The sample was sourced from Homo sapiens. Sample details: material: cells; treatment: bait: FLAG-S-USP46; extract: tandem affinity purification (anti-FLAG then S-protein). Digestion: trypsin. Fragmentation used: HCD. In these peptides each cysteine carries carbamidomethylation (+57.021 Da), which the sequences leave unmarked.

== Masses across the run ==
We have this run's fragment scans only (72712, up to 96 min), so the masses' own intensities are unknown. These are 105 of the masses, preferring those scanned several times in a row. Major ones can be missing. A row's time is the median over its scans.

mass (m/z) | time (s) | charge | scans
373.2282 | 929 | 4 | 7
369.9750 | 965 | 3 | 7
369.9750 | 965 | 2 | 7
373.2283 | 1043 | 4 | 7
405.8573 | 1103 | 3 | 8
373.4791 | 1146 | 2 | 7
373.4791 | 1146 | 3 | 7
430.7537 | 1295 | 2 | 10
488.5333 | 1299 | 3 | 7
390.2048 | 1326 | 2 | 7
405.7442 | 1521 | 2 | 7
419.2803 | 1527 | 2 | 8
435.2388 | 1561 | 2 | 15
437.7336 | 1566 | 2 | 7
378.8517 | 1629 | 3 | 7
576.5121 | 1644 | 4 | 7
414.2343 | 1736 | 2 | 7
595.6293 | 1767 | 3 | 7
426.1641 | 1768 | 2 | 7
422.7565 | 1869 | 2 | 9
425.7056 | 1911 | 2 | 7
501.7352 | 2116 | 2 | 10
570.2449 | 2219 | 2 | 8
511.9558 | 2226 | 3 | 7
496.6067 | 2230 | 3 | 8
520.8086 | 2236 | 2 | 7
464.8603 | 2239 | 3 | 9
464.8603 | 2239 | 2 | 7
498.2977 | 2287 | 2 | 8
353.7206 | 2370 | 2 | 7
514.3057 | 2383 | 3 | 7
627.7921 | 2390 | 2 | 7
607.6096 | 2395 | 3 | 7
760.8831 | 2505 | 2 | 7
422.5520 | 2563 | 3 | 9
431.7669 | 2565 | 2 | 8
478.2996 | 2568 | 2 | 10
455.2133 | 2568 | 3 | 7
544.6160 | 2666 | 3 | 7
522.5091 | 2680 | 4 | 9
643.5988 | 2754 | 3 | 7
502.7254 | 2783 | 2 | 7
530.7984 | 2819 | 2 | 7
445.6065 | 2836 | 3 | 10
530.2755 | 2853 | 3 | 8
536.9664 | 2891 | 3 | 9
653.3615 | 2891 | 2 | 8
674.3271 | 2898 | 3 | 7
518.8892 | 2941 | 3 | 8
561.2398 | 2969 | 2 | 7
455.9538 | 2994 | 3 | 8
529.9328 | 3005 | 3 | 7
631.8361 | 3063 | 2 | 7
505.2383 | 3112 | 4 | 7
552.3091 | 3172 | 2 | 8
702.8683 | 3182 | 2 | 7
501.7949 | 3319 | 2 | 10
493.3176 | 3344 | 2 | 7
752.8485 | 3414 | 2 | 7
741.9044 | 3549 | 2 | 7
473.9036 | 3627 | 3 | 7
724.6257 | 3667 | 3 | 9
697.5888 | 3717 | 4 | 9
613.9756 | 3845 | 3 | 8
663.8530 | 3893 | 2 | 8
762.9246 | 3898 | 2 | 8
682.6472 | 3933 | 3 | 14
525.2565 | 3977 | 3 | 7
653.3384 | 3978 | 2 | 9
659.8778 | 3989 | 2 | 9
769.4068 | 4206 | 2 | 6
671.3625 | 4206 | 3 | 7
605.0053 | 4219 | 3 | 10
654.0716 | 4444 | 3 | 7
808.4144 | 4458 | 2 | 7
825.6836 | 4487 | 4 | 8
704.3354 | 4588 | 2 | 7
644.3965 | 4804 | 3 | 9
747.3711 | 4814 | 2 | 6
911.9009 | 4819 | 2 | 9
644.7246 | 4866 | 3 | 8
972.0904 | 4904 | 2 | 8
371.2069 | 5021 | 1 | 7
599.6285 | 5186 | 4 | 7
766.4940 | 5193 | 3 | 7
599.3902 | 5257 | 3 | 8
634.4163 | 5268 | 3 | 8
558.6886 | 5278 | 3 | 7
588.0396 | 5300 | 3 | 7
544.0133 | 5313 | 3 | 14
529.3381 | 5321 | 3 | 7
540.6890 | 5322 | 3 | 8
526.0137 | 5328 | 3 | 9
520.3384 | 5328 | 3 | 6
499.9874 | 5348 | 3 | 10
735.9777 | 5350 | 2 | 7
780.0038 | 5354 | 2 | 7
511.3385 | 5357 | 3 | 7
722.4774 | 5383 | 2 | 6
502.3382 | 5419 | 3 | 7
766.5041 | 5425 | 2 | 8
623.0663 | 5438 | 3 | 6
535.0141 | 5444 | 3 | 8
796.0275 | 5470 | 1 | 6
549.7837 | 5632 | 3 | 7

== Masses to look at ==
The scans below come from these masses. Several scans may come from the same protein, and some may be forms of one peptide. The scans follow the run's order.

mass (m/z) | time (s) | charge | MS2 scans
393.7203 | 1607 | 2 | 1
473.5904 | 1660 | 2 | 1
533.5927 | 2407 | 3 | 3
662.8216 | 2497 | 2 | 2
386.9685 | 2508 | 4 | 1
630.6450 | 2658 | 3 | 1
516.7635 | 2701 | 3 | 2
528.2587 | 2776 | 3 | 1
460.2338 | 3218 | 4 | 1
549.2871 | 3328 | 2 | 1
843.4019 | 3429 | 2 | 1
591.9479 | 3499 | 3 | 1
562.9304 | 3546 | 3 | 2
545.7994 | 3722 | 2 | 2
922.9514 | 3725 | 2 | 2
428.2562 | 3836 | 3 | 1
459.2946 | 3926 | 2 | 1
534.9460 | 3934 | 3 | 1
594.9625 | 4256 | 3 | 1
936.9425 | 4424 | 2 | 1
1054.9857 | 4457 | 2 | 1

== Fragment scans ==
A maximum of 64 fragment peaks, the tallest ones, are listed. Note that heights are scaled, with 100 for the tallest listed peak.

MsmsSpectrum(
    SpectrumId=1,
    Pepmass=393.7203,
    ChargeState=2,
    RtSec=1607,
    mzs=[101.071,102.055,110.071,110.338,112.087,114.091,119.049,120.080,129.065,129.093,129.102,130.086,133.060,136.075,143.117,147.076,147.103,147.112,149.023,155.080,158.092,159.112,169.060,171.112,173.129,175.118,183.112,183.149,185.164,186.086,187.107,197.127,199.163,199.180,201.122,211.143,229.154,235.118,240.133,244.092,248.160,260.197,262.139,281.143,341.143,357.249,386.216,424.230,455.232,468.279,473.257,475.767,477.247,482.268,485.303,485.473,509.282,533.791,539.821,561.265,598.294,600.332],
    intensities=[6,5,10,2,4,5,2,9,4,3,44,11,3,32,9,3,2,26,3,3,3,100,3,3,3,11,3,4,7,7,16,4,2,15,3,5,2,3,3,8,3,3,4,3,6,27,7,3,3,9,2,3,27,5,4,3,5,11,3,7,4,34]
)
Best match: SVDQPLK, confident, 99%
From: F-actin-capping protein subunit beta (CAPZB, P47756)
Ions assigned:
- 101.071: immonium Q
- 129.102: y1-H2O
- 130.086: y1-NH3
- 147.112: y1
- 159.112: a2
- 183.149: int. PL-CO
- 187.107: b2
- 211.143: int. PL
- 244.092: int. DQ
- 260.197: y2
- 341.143: int. DQP
- 357.249: y3
- 468.279: y4-NH3
- 485.303: y4
- 600.332: y5

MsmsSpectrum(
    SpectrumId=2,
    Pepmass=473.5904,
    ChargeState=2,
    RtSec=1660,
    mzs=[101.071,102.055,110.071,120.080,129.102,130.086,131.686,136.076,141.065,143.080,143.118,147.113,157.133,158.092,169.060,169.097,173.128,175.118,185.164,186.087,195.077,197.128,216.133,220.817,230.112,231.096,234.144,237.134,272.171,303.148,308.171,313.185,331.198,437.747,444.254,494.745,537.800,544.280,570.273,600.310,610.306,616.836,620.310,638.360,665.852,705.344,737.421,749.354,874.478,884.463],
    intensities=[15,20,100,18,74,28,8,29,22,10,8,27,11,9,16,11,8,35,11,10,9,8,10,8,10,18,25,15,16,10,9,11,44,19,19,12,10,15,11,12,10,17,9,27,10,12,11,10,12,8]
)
Best match: no peptide assigned

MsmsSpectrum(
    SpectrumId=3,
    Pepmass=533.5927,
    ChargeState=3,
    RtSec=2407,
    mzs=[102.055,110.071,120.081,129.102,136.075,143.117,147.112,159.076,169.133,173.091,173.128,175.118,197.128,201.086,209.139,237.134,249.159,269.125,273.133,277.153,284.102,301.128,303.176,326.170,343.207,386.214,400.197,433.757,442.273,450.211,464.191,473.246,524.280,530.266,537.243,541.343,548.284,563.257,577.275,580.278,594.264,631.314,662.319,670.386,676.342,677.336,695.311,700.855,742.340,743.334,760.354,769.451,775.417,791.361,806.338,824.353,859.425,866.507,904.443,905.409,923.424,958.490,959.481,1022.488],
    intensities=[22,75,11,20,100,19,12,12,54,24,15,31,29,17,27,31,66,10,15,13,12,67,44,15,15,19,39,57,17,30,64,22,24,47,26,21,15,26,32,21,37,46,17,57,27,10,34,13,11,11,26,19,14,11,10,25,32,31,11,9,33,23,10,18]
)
Best match: IYYHVVETGSM(+15.99)GAR, confident, 99%
From: Transmembrane 9 superfamily member 2 (TM9SF2, Q99805)
Ions assigned:
- 102.055: immonium E
- 110.071: immonium H
- 136.075: immonium Y
- 175.118: y1
- 249.159: a2
- 269.125: y5 2+
- 277.153: b2
- 303.176: y3
- 386.214: y4-CH4SO
- 400.197: int. YHV
- 450.211: y4
- 464.191: int. YYH
- 473.246: y5-CH4SO
- 530.266: y6-CH4SO
- 537.243: y5
- 563.257: int. YYHV
- 577.275: b4
- 580.278: y11 2+
- 594.264: y6
- 631.314: y7-CH4SO
- 676.342: b5
- 695.311: y7
- 743.334: y13 2+
- 760.354: y8-CH4SO
- 775.417: b6
- 806.338: y8-H2O
- 824.353: y8
- 859.425: y9-CH4SO
- 905.409: y9-H2O
- 923.424: y9
- 958.490: y10-CH4SO
- 1022.488: y10
Looks chimeric with: AEPVEVVAPR, 2+, precursor 533.80. Ions: b2 201.086, y3 343.207, y4 442.273, y5 541.343, y6 670.386, y7 769.451, y8 866.507

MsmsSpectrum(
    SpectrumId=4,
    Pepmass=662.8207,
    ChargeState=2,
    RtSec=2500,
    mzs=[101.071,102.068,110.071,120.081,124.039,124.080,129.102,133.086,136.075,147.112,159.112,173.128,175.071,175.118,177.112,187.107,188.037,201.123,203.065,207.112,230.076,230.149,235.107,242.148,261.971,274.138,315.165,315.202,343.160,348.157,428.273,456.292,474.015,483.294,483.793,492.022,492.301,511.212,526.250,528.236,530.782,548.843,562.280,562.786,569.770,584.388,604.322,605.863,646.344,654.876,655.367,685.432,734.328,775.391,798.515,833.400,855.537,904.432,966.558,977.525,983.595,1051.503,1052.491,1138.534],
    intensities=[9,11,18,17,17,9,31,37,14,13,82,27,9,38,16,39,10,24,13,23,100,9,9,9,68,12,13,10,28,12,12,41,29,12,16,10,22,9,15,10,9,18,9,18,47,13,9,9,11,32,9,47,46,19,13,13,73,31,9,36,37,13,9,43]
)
Best match: SVSFEEDDKIR, confident, 99%
From: Transmembrane 9 superfamily member 2 (TM9SF2, Q99805)
Ions assigned:
- 120.081: immonium F
- 159.112: a2
- 175.118: y1
- 187.107: b2
- 274.138: b3
- 315.165: y5-NH3 2+
- 526.250: y8 2+
- 569.770: y9 2+
- 646.344: y5
- 775.391: y6
- 904.432: y7
- 1051.503: y8
- 1138.534: y9

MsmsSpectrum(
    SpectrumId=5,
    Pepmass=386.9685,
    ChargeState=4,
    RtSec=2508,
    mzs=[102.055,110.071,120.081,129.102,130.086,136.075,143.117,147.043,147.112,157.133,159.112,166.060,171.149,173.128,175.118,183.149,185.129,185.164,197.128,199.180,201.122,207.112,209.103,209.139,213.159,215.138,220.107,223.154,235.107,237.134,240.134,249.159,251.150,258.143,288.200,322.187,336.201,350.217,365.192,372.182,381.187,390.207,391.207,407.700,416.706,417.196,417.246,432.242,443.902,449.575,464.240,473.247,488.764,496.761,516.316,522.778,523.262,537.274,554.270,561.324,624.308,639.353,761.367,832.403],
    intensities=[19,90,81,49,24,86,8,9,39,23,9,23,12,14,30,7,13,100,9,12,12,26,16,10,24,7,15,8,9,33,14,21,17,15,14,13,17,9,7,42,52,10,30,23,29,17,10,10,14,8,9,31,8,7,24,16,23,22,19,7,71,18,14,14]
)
Best match: VVHLSQEINHLQK, fairly confident, 90%
From: Unconventional myosin-Vc (MYO5C, Q9NQX4)
Ions assigned:
- 102.055: immonium E
- 110.071: immonium H
- 129.102: y1-H2O
- 130.086: y1-NH3
- 147.112: y1
- 171.149: a2
- 258.143: y2-NH3
- 336.201: b3
- 432.242: y7-H2O 2+
- 449.575: y11 3+
- 496.761: y8-NH3 2+
- 639.353: y5

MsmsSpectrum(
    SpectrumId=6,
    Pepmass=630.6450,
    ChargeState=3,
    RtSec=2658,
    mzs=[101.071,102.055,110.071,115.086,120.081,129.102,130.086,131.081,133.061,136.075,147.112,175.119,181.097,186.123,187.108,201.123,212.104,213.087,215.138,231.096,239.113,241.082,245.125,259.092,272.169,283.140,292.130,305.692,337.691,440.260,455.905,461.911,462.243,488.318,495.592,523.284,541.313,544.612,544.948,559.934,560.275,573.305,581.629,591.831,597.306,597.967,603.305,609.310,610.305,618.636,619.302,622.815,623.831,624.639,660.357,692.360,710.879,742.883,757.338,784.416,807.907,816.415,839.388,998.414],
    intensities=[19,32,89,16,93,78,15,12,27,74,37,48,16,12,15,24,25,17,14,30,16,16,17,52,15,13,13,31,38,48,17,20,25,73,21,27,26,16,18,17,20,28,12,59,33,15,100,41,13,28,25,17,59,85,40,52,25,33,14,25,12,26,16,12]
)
Best match: EEFTHTTLAADVM(+15.99)RPR, confident, 99%
From: H(+)/Cl(-) exchange transporter 3 (CLCN3, P51790)
Ions assigned:
- 102.055: a1
- 110.071: immonium H
- 120.081: immonium F
- 175.119: y1
- 231.096: a2
- 241.082: b2-H2O
- 259.092: b2
- 272.169: y2
- 305.692: y5-CH4SO 2+
- 337.691: y5 2+
- 495.592: y13 3+
- 544.612: y14 3+
- 544.948: y14 3+ M+1
- 573.305: y10 2+
- 591.831: y11-CH4SO 2+
- 609.310: p-CH4SO 3+
- 623.831: y11 2+
- 624.639: p-H2O 3+
- 660.357: y12-CH4SO 2+
- 692.360: y12 2+
- 710.879: y13-CH4SO 2+
- 742.883: y13 2+
- 784.416: y14-CH4SO 2+
- 807.907: y14-NH3 2+
- 816.415: y14 2+

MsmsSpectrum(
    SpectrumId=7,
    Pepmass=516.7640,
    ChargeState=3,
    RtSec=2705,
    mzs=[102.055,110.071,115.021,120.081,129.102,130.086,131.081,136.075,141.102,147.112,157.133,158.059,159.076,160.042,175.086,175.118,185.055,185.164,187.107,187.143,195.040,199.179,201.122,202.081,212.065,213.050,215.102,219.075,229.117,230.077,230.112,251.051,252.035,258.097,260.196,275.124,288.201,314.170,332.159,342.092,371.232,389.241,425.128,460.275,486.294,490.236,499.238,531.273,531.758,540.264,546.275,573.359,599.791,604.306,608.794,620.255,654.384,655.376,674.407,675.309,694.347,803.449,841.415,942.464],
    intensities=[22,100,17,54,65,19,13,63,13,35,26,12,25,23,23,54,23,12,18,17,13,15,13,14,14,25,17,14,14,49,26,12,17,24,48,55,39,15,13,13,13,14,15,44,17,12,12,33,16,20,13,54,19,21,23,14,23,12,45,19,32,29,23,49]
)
Best match: unknown
A peptide near this m/z would explain some peaks: DNETLAELK, 2+, precursor 516.76. Ions: y1 147.112, b2 230.077, y2 260.196, y3 389.241, y4 460.275, y5 573.359, y6 674.407, y7 803.449

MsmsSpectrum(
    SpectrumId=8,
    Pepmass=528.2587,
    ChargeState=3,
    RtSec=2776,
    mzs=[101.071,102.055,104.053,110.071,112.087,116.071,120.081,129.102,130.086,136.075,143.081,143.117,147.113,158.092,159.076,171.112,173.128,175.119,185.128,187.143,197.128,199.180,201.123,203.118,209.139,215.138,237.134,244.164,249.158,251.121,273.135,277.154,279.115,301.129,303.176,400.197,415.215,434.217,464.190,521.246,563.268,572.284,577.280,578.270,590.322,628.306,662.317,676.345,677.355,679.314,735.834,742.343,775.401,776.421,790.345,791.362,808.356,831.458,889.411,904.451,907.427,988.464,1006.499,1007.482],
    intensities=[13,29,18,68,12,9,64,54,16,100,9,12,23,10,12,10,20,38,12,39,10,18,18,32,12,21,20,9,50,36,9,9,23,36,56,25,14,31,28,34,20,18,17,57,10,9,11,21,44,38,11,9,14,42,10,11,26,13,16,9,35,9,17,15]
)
Compared with scan 3, this peptide measures about 16.00 Da lighter. Shared peaks include scan 3's b2, b4, b5, b6, y1 and y3. Moved by the same mass: that scan's y4 to 434.217, y5 to 521.246, y6 to 578.270, y7 to 679.314, y8 to 808.356.
Best match: IYYHVVETGSMGAR, confident, 99%
From: Transmembrane 9 superfamily member 2 (TM9SF2, Q99805)
Ions assigned:
- 102.055: immonium E
- 104.053: immonium M
- 110.071: immonium H
- 112.087: immonium R-NH3
- 136.075: immonium Y
- 158.092: y1-NH3
- 159.076: int. TG
- 175.119: y1
- 209.139: int. HV-CO
- 237.134: int. HV
- 249.158: a2
- 273.135: int. YH-CO
- 277.154: b2
- 301.129: int. YH
- 303.176: y3
- 400.197: int. YHV
- 434.217: y4
- 464.190: int. YYH
- 521.246: y5
- 563.268: y11-H2O 2+
- 572.284: y11 2+
- 577.280: b4
- 578.270: y6
- 676.345: b5
- 679.314: y7
- 775.401: b6
- 790.345: y8-H2O
- 808.356: y8
- 889.411: y9-H2O
- 904.451: b7
- 907.427: y9
- 1006.499: y10

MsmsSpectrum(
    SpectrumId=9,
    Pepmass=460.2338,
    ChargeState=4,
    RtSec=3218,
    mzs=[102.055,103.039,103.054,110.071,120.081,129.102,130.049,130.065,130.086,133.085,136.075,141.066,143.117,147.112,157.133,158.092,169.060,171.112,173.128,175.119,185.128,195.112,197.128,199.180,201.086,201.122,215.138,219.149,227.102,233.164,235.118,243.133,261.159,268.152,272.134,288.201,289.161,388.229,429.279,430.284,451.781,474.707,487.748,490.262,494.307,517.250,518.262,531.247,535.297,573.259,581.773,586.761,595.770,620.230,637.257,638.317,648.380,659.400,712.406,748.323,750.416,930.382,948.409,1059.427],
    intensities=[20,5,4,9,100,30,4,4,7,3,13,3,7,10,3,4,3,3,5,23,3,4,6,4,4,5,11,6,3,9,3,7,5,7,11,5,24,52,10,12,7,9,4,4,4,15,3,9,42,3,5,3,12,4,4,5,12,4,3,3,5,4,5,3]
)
Best match: KSDECKAEIELFVNR, confident, 99%
From: Transmembrane 9 superfamily member 2 (TM9SF2, Q99805)
Ions assigned:
- 102.055: immonium E
- 120.081: immonium F
- 158.092: y1-NH3
- 175.119: y1
- 201.086: int. AE
- 215.138: int. EI-CO
- 233.164: int. LF-CO
- 243.133: int. EI
- 261.159: int. LF
- 268.152: y4 2+
- 272.134: y2-NH3
- 289.161: y2
- 388.229: y3
- 474.707: b8 2+
- 517.250: b13 3+
- 531.247: b9 2+
- 535.297: y4
- 586.761: b10-H2O 2+
- 595.770: b10 2+
- 620.230: b5
- 648.380: y5
- 748.323: b6
- 948.409: b8

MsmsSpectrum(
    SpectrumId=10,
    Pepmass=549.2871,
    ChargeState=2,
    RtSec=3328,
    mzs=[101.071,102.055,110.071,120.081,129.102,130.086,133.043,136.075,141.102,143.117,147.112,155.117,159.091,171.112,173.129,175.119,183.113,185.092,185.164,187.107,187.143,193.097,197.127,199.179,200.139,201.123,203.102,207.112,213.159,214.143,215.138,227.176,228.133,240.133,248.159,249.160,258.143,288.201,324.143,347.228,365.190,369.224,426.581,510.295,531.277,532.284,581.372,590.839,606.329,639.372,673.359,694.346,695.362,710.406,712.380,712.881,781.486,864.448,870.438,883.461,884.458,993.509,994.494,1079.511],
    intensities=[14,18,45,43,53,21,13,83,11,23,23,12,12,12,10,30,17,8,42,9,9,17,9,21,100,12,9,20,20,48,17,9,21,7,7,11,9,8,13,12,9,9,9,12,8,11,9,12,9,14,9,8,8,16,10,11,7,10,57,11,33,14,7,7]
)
Best match: NICSIYSLK, confident, 99%
From: Guanine nucleotide-binding protein G(I)/G(S)/G(T) subunit beta-2 (GNB2, P62879)
Ions assigned:
- 129.102: y1-H2O
- 130.086: y1-NH3
- 133.043: immonium C(cam)
- 136.075: immonium Y
- 147.112: y1
- 200.139: a2
- 228.133: b2
- 347.228: y3
- 510.295: y4
- 710.406: y6
- 870.438: y7

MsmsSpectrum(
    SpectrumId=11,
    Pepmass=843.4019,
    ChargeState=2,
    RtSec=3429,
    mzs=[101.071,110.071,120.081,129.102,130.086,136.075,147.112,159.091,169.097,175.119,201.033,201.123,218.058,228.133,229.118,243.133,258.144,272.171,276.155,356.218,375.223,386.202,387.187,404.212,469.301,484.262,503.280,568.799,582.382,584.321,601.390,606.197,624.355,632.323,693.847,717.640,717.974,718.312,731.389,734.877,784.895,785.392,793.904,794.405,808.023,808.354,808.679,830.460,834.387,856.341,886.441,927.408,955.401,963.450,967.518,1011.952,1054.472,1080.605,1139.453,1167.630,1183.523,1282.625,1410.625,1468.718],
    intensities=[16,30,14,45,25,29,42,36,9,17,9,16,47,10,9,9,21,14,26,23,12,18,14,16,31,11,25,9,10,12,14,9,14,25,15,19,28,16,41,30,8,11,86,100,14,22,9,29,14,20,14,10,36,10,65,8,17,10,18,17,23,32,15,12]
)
Best match: GCWDSIHVVEVQEK, confident, 99%
From: F-actin-capping protein subunit beta (CAPZB, P47756)
Ions assigned:
- 101.071: immonium Q
- 110.071: immonium H
- 129.102: y1-H2O
- 130.086: y1-NH3
- 147.112: y1
- 159.091: immonium W
- 201.123: int. SI
- 218.058: b2
- 228.133: int. VQ
- 229.118: int. VE
- 258.144: y2-H2O
- 276.155: y2
- 386.202: y3-H2O
- 387.187: y3-NH3
- 404.212: y3
- 484.262: y8 2+
- 503.280: y4
- 584.321: y10 2+
- 606.197: b5
- 632.323: y5
- 731.389: y6
- 734.877: y12 2+
- 830.460: y7
- 834.387: p-H2O 2+
- 856.341: b7
- 927.408: a8
- 955.401: b8
- 967.518: y8
- 1054.472: b9
- 1080.605: y9
- 1167.630: y10
- 1183.523: b10
- 1410.625: b12
- 1468.718: y12

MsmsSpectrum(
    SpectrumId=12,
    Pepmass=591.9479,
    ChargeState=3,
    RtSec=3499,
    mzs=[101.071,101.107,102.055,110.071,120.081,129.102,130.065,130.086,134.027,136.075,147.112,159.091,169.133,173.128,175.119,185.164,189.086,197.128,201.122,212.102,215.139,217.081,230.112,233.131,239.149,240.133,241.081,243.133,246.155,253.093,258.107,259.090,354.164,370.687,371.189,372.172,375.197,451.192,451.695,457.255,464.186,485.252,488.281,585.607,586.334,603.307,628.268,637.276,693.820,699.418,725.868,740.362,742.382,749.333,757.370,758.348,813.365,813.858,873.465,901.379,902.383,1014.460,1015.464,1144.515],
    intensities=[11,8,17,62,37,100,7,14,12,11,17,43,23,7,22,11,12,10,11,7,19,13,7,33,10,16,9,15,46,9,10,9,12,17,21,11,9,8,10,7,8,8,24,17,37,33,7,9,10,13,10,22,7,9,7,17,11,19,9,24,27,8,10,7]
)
Best match: unidentified

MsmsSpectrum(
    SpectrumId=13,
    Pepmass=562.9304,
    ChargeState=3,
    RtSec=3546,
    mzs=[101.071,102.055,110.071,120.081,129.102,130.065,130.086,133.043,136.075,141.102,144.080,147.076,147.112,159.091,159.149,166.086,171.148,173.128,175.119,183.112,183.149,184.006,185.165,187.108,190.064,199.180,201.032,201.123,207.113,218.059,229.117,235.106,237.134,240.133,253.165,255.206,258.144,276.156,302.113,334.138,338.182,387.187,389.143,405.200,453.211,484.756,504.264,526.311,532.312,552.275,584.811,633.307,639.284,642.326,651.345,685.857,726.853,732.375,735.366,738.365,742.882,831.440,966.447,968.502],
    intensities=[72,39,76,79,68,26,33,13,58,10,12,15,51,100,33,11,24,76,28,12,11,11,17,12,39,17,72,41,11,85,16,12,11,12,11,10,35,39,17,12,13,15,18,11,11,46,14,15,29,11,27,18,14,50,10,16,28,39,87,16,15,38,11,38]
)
Against scan 11, the neutral mass is about 0.98 Da heavier. Recurring here: that scan's b2, y1 and y2. Moved by the same mass: that scan's y3 to 405.200, y4 to 504.264, y5 to 633.307, y6 to 732.375, y7 to 831.440.
Best match: GCWDSIHVVEVQ(+0.98)EK, confident, 99%
From: F-actin-capping protein subunit beta (CAPZB, P47756)
Ions assigned:
- 102.055: immonium E
- 110.071: immonium H
- 129.102: y1-H2O
- 130.086: y1-NH3
- 133.043: immonium C(cam)
- 147.112: y1
- 159.091: immonium W
- 173.128: int. SI-CO
- 183.112: int. SI-H2O
- 190.064: a2
- 201.123: int. SI
- 218.059: b2
- 229.117: int. VE
- 237.134: int. HV
- 258.144: y2-H2O
- 276.156: y2
- 302.113: int. WD
- 338.182: int. SIH
- 387.187: y3-H2O
- 389.143: int. WDS
- 405.200: y3
- 453.211: int. DSIH
- 484.756: y8 2+
- 504.264: y4
- 584.811: y10 2+
- 633.307: y5
- 642.326: y11 2+
- 726.853: y12-NH3 2+
- 732.375: y6
- 735.366: y12 2+
- 831.440: y7
- 968.502: y8

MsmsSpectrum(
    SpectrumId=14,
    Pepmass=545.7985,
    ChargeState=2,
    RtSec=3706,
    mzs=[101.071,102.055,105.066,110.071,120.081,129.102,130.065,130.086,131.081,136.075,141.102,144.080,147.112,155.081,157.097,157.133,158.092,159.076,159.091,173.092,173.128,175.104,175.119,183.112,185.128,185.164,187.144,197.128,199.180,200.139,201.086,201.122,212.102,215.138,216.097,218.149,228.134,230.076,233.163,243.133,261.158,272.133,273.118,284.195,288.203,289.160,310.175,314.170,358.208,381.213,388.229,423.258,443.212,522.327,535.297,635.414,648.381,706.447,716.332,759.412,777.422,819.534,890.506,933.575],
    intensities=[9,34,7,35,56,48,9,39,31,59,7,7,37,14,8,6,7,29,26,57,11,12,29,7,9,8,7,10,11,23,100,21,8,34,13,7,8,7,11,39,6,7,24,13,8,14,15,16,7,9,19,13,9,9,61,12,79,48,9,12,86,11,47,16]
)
Relative to scan 9, this peptide measures about 747.32 Da lighter. Shared peaks include that scan's y1, y2, y3, y4 and y5. Moved by the same mass: that scan's b8 to 201.086 (b2 here).
Best match: AEIELFVNR, confident, 99%
From: Transmembrane 9 superfamily member 2 (TM9SF2, Q99805)
Ions assigned:
- 102.055: immonium E
- 120.081: immonium F
- 158.092: y1-NH3
- 173.092: a2
- 175.119: y1
- 201.086: b2
- 215.138: int. EI-CO
- 233.163: int. LF-CO
- 243.133: int. EI
- 261.158: int. LF
- 272.133: y2-NH3
- 289.160: y2
- 314.170: b3
- 388.229: y3
- 443.212: b4
- 535.297: y4
- 648.381: y5
- 759.412: y6-H2O
- 777.422: y6
- 890.506: y7

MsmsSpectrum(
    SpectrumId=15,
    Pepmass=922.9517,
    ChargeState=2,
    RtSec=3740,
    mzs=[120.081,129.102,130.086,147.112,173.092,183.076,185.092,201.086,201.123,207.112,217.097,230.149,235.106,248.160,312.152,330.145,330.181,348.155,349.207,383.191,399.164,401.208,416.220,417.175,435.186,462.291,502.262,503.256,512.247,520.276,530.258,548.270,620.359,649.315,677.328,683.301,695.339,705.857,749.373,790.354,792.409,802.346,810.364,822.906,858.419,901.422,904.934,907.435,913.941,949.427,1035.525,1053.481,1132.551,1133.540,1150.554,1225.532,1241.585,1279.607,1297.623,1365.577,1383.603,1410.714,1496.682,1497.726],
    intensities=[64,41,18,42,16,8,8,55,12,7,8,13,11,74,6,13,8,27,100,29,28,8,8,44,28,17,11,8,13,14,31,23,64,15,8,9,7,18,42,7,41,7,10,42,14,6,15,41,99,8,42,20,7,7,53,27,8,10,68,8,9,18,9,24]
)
Best match: EAFSLFDKDGDGTITTK, confident, 99%
From: Calmodulin-1 (CALM1, P0DP23)
Ions assigned:
- 120.081: immonium F
- 129.102: y1-H2O
- 130.086: y1-NH3
- 147.112: y1
- 173.092: a2
- 183.076: b2-H2O
- 201.086: b2
- 201.123: int. SL
- 207.112: int. FS-CO
- 217.097: int. FS-H2O
- 230.149: y2-H2O
- 235.106: int. FS
- 248.160: y2
- 330.145: b3-H2O
- 348.155: b3
- 349.207: y3
- 417.175: b4-H2O
- 435.186: b4
- 462.291: y4
- 520.276: a5
- 530.258: b5-H2O
- 548.270: b5
- 620.359: y6
- 649.315: y12 2+
- 677.328: b6-H2O
- 683.301: b13-H2O 2+
- 695.339: b6
- 705.857: y13 2+
- 749.373: y14 2+
- 792.409: y8
- 810.364: b7
- 822.906: y15 2+
- 858.419: y16 2+
- 907.435: y9
- 913.941: p-H2O 2+
- 1035.525: y10
- 1053.481: b9
- 1132.551: y11-H2O
- 1150.554: y11
- 1225.532: b11
- 1279.607: y12-H2O
- 1297.623: y12
- 1383.603: b13
- 1410.714: y13
- 1496.682: b14
- 1497.726: y14

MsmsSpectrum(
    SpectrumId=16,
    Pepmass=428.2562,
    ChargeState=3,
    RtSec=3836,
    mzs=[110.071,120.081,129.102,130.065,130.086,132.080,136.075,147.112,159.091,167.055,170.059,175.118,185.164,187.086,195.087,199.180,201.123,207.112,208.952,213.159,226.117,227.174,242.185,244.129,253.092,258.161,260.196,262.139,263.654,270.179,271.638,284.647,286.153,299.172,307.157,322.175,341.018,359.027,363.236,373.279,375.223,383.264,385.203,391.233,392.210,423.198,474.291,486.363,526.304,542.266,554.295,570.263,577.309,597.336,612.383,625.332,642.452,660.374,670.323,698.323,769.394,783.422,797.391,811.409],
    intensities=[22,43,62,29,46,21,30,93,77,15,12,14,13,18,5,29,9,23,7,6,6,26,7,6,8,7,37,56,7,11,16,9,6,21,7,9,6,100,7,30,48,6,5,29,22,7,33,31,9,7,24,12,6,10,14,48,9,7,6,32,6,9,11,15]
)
Best match: LDHGFAGVILIK, confident, 99%
From: F-actin-capping protein subunit beta (CAPZB, P47756)
Ions assigned:
- 110.071: immonium H
- 120.081: immonium F
- 129.102: y1-H2O
- 130.086: y1-NH3
- 147.112: y1
- 201.123: a2
- 242.185: y2-H2O
- 260.196: y2
- 270.179: int. GVI
- 373.279: y3
- 383.264: int. GVIL
- 423.198: b4
- 486.363: y4
- 542.266: a5
- 570.263: b5
- 642.452: y6
- 698.323: b7
- 769.394: a8
- 797.391: b8

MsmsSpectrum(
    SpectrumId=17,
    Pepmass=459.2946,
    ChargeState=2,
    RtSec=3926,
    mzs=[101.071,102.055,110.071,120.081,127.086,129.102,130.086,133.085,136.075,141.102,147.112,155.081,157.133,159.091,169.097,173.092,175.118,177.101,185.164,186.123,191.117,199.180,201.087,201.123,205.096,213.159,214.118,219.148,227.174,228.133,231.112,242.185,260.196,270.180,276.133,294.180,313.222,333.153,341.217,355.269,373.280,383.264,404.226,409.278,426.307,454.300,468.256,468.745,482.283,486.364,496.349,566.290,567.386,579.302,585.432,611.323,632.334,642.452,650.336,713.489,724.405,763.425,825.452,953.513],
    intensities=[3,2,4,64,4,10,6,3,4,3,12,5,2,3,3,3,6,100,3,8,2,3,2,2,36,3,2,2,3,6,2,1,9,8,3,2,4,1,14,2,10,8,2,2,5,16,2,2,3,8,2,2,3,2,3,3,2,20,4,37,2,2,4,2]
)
Compared with scan 16, this peptide measures about 365.17 Da lighter. The peaks in common include scan 16's y1, y2, y3, y4 and y6. Moved by the same mass: scan 16's b5 to 205.096 (b2 here), b7 to 333.153 (b4 here).
Best match: GFAGVILIK, confident, 99%
From: F-actin-capping protein subunit beta (CAPZB, P47756)
Ions assigned:
- 120.081: immonium F
- 129.102: y1-H2O
- 130.086: y1-NH3
- 147.112: y1
- 177.101: a2
- 185.164: int. VI-CO
- 199.180: int. IL-CO
- 205.096: b2
- 213.159: int. VI
- 227.174: int. IL
- 228.133: int. AGV
- 242.185: y2-H2O
- 260.196: y2
- 270.180: int. GVI
- 276.133: b3
- 333.153: b4
- 341.217: int. AGVI
- 355.269: y3-H2O
- 373.280: y3
- 383.264: int. GVIL
- 486.364: y4
- 585.432: y5
- 642.452: y6
- 713.489: y7

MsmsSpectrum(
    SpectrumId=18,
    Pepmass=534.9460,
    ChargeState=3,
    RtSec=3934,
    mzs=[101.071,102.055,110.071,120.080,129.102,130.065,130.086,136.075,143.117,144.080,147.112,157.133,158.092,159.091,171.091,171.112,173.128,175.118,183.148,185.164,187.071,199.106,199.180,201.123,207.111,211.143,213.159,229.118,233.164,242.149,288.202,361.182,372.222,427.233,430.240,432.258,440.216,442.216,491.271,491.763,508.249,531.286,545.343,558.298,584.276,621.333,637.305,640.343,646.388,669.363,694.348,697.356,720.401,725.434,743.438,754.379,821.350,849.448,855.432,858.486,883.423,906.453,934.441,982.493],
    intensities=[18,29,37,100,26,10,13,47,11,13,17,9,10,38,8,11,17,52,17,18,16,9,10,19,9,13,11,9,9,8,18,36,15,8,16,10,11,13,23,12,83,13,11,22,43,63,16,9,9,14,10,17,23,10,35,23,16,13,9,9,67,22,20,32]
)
Best match: RPSENLGQ(+0.98)VLFGER, confident, 99%
From: Transmembrane 9 superfamily member 2 (TM9SF2, Q99805)
Ions assigned:
- 102.055: immonium E
- 120.080: immonium F
- 143.117: int. LG-CO
- 158.092: y1-NH3
- 171.112: int. LG
- 175.118: y1
- 185.164: int. VL-CO
- 187.071: int. GQ(+0.98)
- 201.123: int. Q(+0.98)V-CO
- 213.159: int. VL
- 229.118: int. Q(+0.98)V
- 361.182: y3
- 442.216: b8 2+
- 508.249: y4
- 558.298: y10-H2O 2+
- 584.276: b5
- 621.333: y5
- 669.363: a6
- 697.356: b6
- 720.401: y6
- 754.379: b7
- 849.448: y7
- 855.432: a8
- 883.423: b8
- 982.493: b9

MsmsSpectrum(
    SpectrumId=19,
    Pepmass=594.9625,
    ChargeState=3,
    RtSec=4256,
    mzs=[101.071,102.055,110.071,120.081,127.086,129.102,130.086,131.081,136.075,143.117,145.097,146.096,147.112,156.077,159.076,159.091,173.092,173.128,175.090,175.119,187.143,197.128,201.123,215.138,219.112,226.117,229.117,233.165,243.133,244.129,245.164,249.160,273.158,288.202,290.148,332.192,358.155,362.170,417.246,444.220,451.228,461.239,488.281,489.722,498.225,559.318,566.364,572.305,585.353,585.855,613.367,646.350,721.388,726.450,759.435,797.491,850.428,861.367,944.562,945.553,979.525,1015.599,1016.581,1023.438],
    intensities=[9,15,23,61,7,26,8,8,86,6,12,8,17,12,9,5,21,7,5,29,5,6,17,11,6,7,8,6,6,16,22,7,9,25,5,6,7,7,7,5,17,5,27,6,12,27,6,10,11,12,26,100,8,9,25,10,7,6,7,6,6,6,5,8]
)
Best match: (+27.99)-VFDKDGNGYISAAELR, tentative, 55%; VFDK(+27.99)DGNGYISAAELR, doubtful, 25%
Too few site-determining ions to place the modification firmly.
From: Calmodulin-1 (CALM1, P0DP23)
Ions assigned (first sequence):
- 102.055: immonium E
- 120.081: immonium F
- 131.081: int. SA-CO
- 136.075: immonium Y
- 159.076: int. SA
- 173.128: int. IS-CO
- 175.119: y1
- 201.123: int. IS
- 215.138: int. EL-CO
- 243.133: int. EL
- 244.129: int. DK
- 288.202: y2
- 362.170: a3
- 417.246: y3
- 488.281: y4
- 559.318: y5
- 646.350: y6
- 759.435: y7
- 861.367: b8
- 979.525: y9

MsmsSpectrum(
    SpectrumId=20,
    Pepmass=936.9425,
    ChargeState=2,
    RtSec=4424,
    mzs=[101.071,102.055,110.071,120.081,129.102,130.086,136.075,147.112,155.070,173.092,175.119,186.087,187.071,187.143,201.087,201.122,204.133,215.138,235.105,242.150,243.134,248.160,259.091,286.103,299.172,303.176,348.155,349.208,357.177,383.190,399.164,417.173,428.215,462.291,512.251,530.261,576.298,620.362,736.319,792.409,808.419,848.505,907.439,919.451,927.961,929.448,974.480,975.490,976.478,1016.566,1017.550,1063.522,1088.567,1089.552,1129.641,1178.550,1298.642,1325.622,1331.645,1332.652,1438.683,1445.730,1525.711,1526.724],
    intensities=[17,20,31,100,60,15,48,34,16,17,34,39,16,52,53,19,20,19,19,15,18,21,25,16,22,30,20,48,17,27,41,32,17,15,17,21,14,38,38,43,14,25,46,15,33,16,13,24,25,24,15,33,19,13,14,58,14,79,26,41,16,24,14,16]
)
Compared with scan 15, this peptide measures about 27.98 Da heavier. The peaks in common include scan 15's b3, y1, y2, y3, y4, y6, y8 and y9. Moved by the same mass: scan 15's y10 to 1063.522, y11 to 1178.550, y12 to 1325.622.
Best match: EAFSLFDK(+27.99)DGDGTITTK, fairly confident, 90%
From: Calmodulin-1 (CALM1, P0DP23)
Ions assigned:
- 102.055: a1
- 120.081: immonium F
- 129.102: y1-H2O
- 130.086: y1-NH3
- 147.112: y1
- 173.092: a2
- 187.143: int. TI-CO
- 201.087: b2
- 201.122: int. SL
- 215.138: int. TI
- 235.105: int. FS
- 248.160: y2
- 348.155: b3
- 349.208: y3
- 417.173: b4-H2O
- 462.291: y4
- 530.261: b5-H2O
- 620.362: y6
- 792.409: y8
- 907.439: y9
- 1063.522: y10
- 1178.550: y11
- 1325.622: y12

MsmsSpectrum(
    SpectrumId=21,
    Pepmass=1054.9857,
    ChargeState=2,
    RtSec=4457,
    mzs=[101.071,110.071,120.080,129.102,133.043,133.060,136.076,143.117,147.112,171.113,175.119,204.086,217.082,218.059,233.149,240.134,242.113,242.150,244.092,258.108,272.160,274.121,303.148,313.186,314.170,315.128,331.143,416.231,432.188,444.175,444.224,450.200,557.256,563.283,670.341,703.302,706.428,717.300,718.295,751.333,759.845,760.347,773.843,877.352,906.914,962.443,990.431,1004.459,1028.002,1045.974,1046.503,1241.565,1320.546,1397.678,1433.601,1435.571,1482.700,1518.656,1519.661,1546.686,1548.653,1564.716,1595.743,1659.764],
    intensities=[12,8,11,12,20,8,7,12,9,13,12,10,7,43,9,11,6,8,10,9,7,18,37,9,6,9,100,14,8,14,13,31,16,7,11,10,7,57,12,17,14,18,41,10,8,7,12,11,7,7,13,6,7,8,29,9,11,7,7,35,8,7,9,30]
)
Best match: ADQELLM(+15.99)YSHDNIICGIT, fairly confident, 90%
From: Guanine nucleotide-binding protein G(I)/G(S)/G(T) subunit beta-2 (GNB2, P62879)
Ions assigned:
- 101.071: immonium Q
- 110.071: immonium H
- 133.043: immonium C(cam)
- 136.076: immonium Y
- 233.149: y2
- 272.160: y3-H2O
- 315.128: b3
- 331.143: int. ICG
- 432.188: y4-H2O
- 444.175: b4
- 444.224: int. IICG
- 450.200: y4
- 557.256: b5
- 563.283: y5
- 670.341: b6
- 717.300: b12 2+
- 773.843: b13 2+
- 1045.974: p-H2O 2+
- 1433.601: b12
- 1546.686: b13
- 1659.764: b14

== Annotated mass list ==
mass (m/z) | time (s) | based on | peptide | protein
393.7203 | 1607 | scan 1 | SVDQPLK | CAPZB
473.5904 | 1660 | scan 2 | no label | -
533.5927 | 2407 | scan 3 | IYYHVVETGSM(+15.99)GAR | TM9SF2
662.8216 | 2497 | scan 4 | SVSFEEDDKIR | TM9SF2
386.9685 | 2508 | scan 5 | VVHLSQEINHLQK | MYO5C
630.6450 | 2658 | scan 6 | EEFTHTTLAADVM(+15.99)RPR | CLCN3
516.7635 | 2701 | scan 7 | no label | -
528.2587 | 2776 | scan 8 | IYYHVVETGSMGAR | TM9SF2
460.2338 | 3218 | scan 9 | KSDECKAEIELFVNR | TM9SF2
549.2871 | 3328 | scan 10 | NICSIYSLK | GNB2
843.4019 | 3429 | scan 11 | GCWDSIHVVEVQEK | CAPZB
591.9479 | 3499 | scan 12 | no label | -
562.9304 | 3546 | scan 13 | GCWDSIHVVEVQ(+0.98)EK | CAPZB
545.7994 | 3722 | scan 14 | AEIELFVNR | TM9SF2
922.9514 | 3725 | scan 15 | EAFSLFDKDGDGTITTK | CALM1
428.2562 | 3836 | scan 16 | LDHGFAGVILIK | CAPZB
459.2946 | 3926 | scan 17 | GFAGVILIK | CAPZB
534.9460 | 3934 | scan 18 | RPSENLGQ(+0.98)VLFGER | TM9SF2
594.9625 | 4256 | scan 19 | (+27.99)-VFDKDGNGYISAAELR (site uncertain) | CALM1
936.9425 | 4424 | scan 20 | EAFSLFDK(+27.99)DGDGTITTK | CALM1
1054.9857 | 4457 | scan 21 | ADQELLM(+15.99)YSHDNIICGIT | GNB2

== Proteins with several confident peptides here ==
- Scans 1, 11, 13, 16 and 17: 4 peptides of F-actin-capping protein subunit beta (CAPZB, P47756). These scans cover residues 42-48, 124-135 and 146-159 of its 272 residues.
- Scans 3, 4, 8, 9, 14 and 18: 5 peptides of Transmembrane 9 superfamily member 2 (TM9SF2, Q99805). These scans cover residues 52-66, 91-104, 216-229 and 272-282 of its 663 residues.
- Scans 10 and 21: 2 peptides of Guanine nucleotide-binding protein G(I)/G(S)/G(T) subunit beta-2 (GNB2, P62879). These scans cover residues 119-127 and 257-274 of its 340 residues.
- Scans 15, 19 and 20: 2 peptides of Calmodulin-1 (CALM1, P0DP23). These scans cover residues 15-31 and 92-107 of its 149 residues.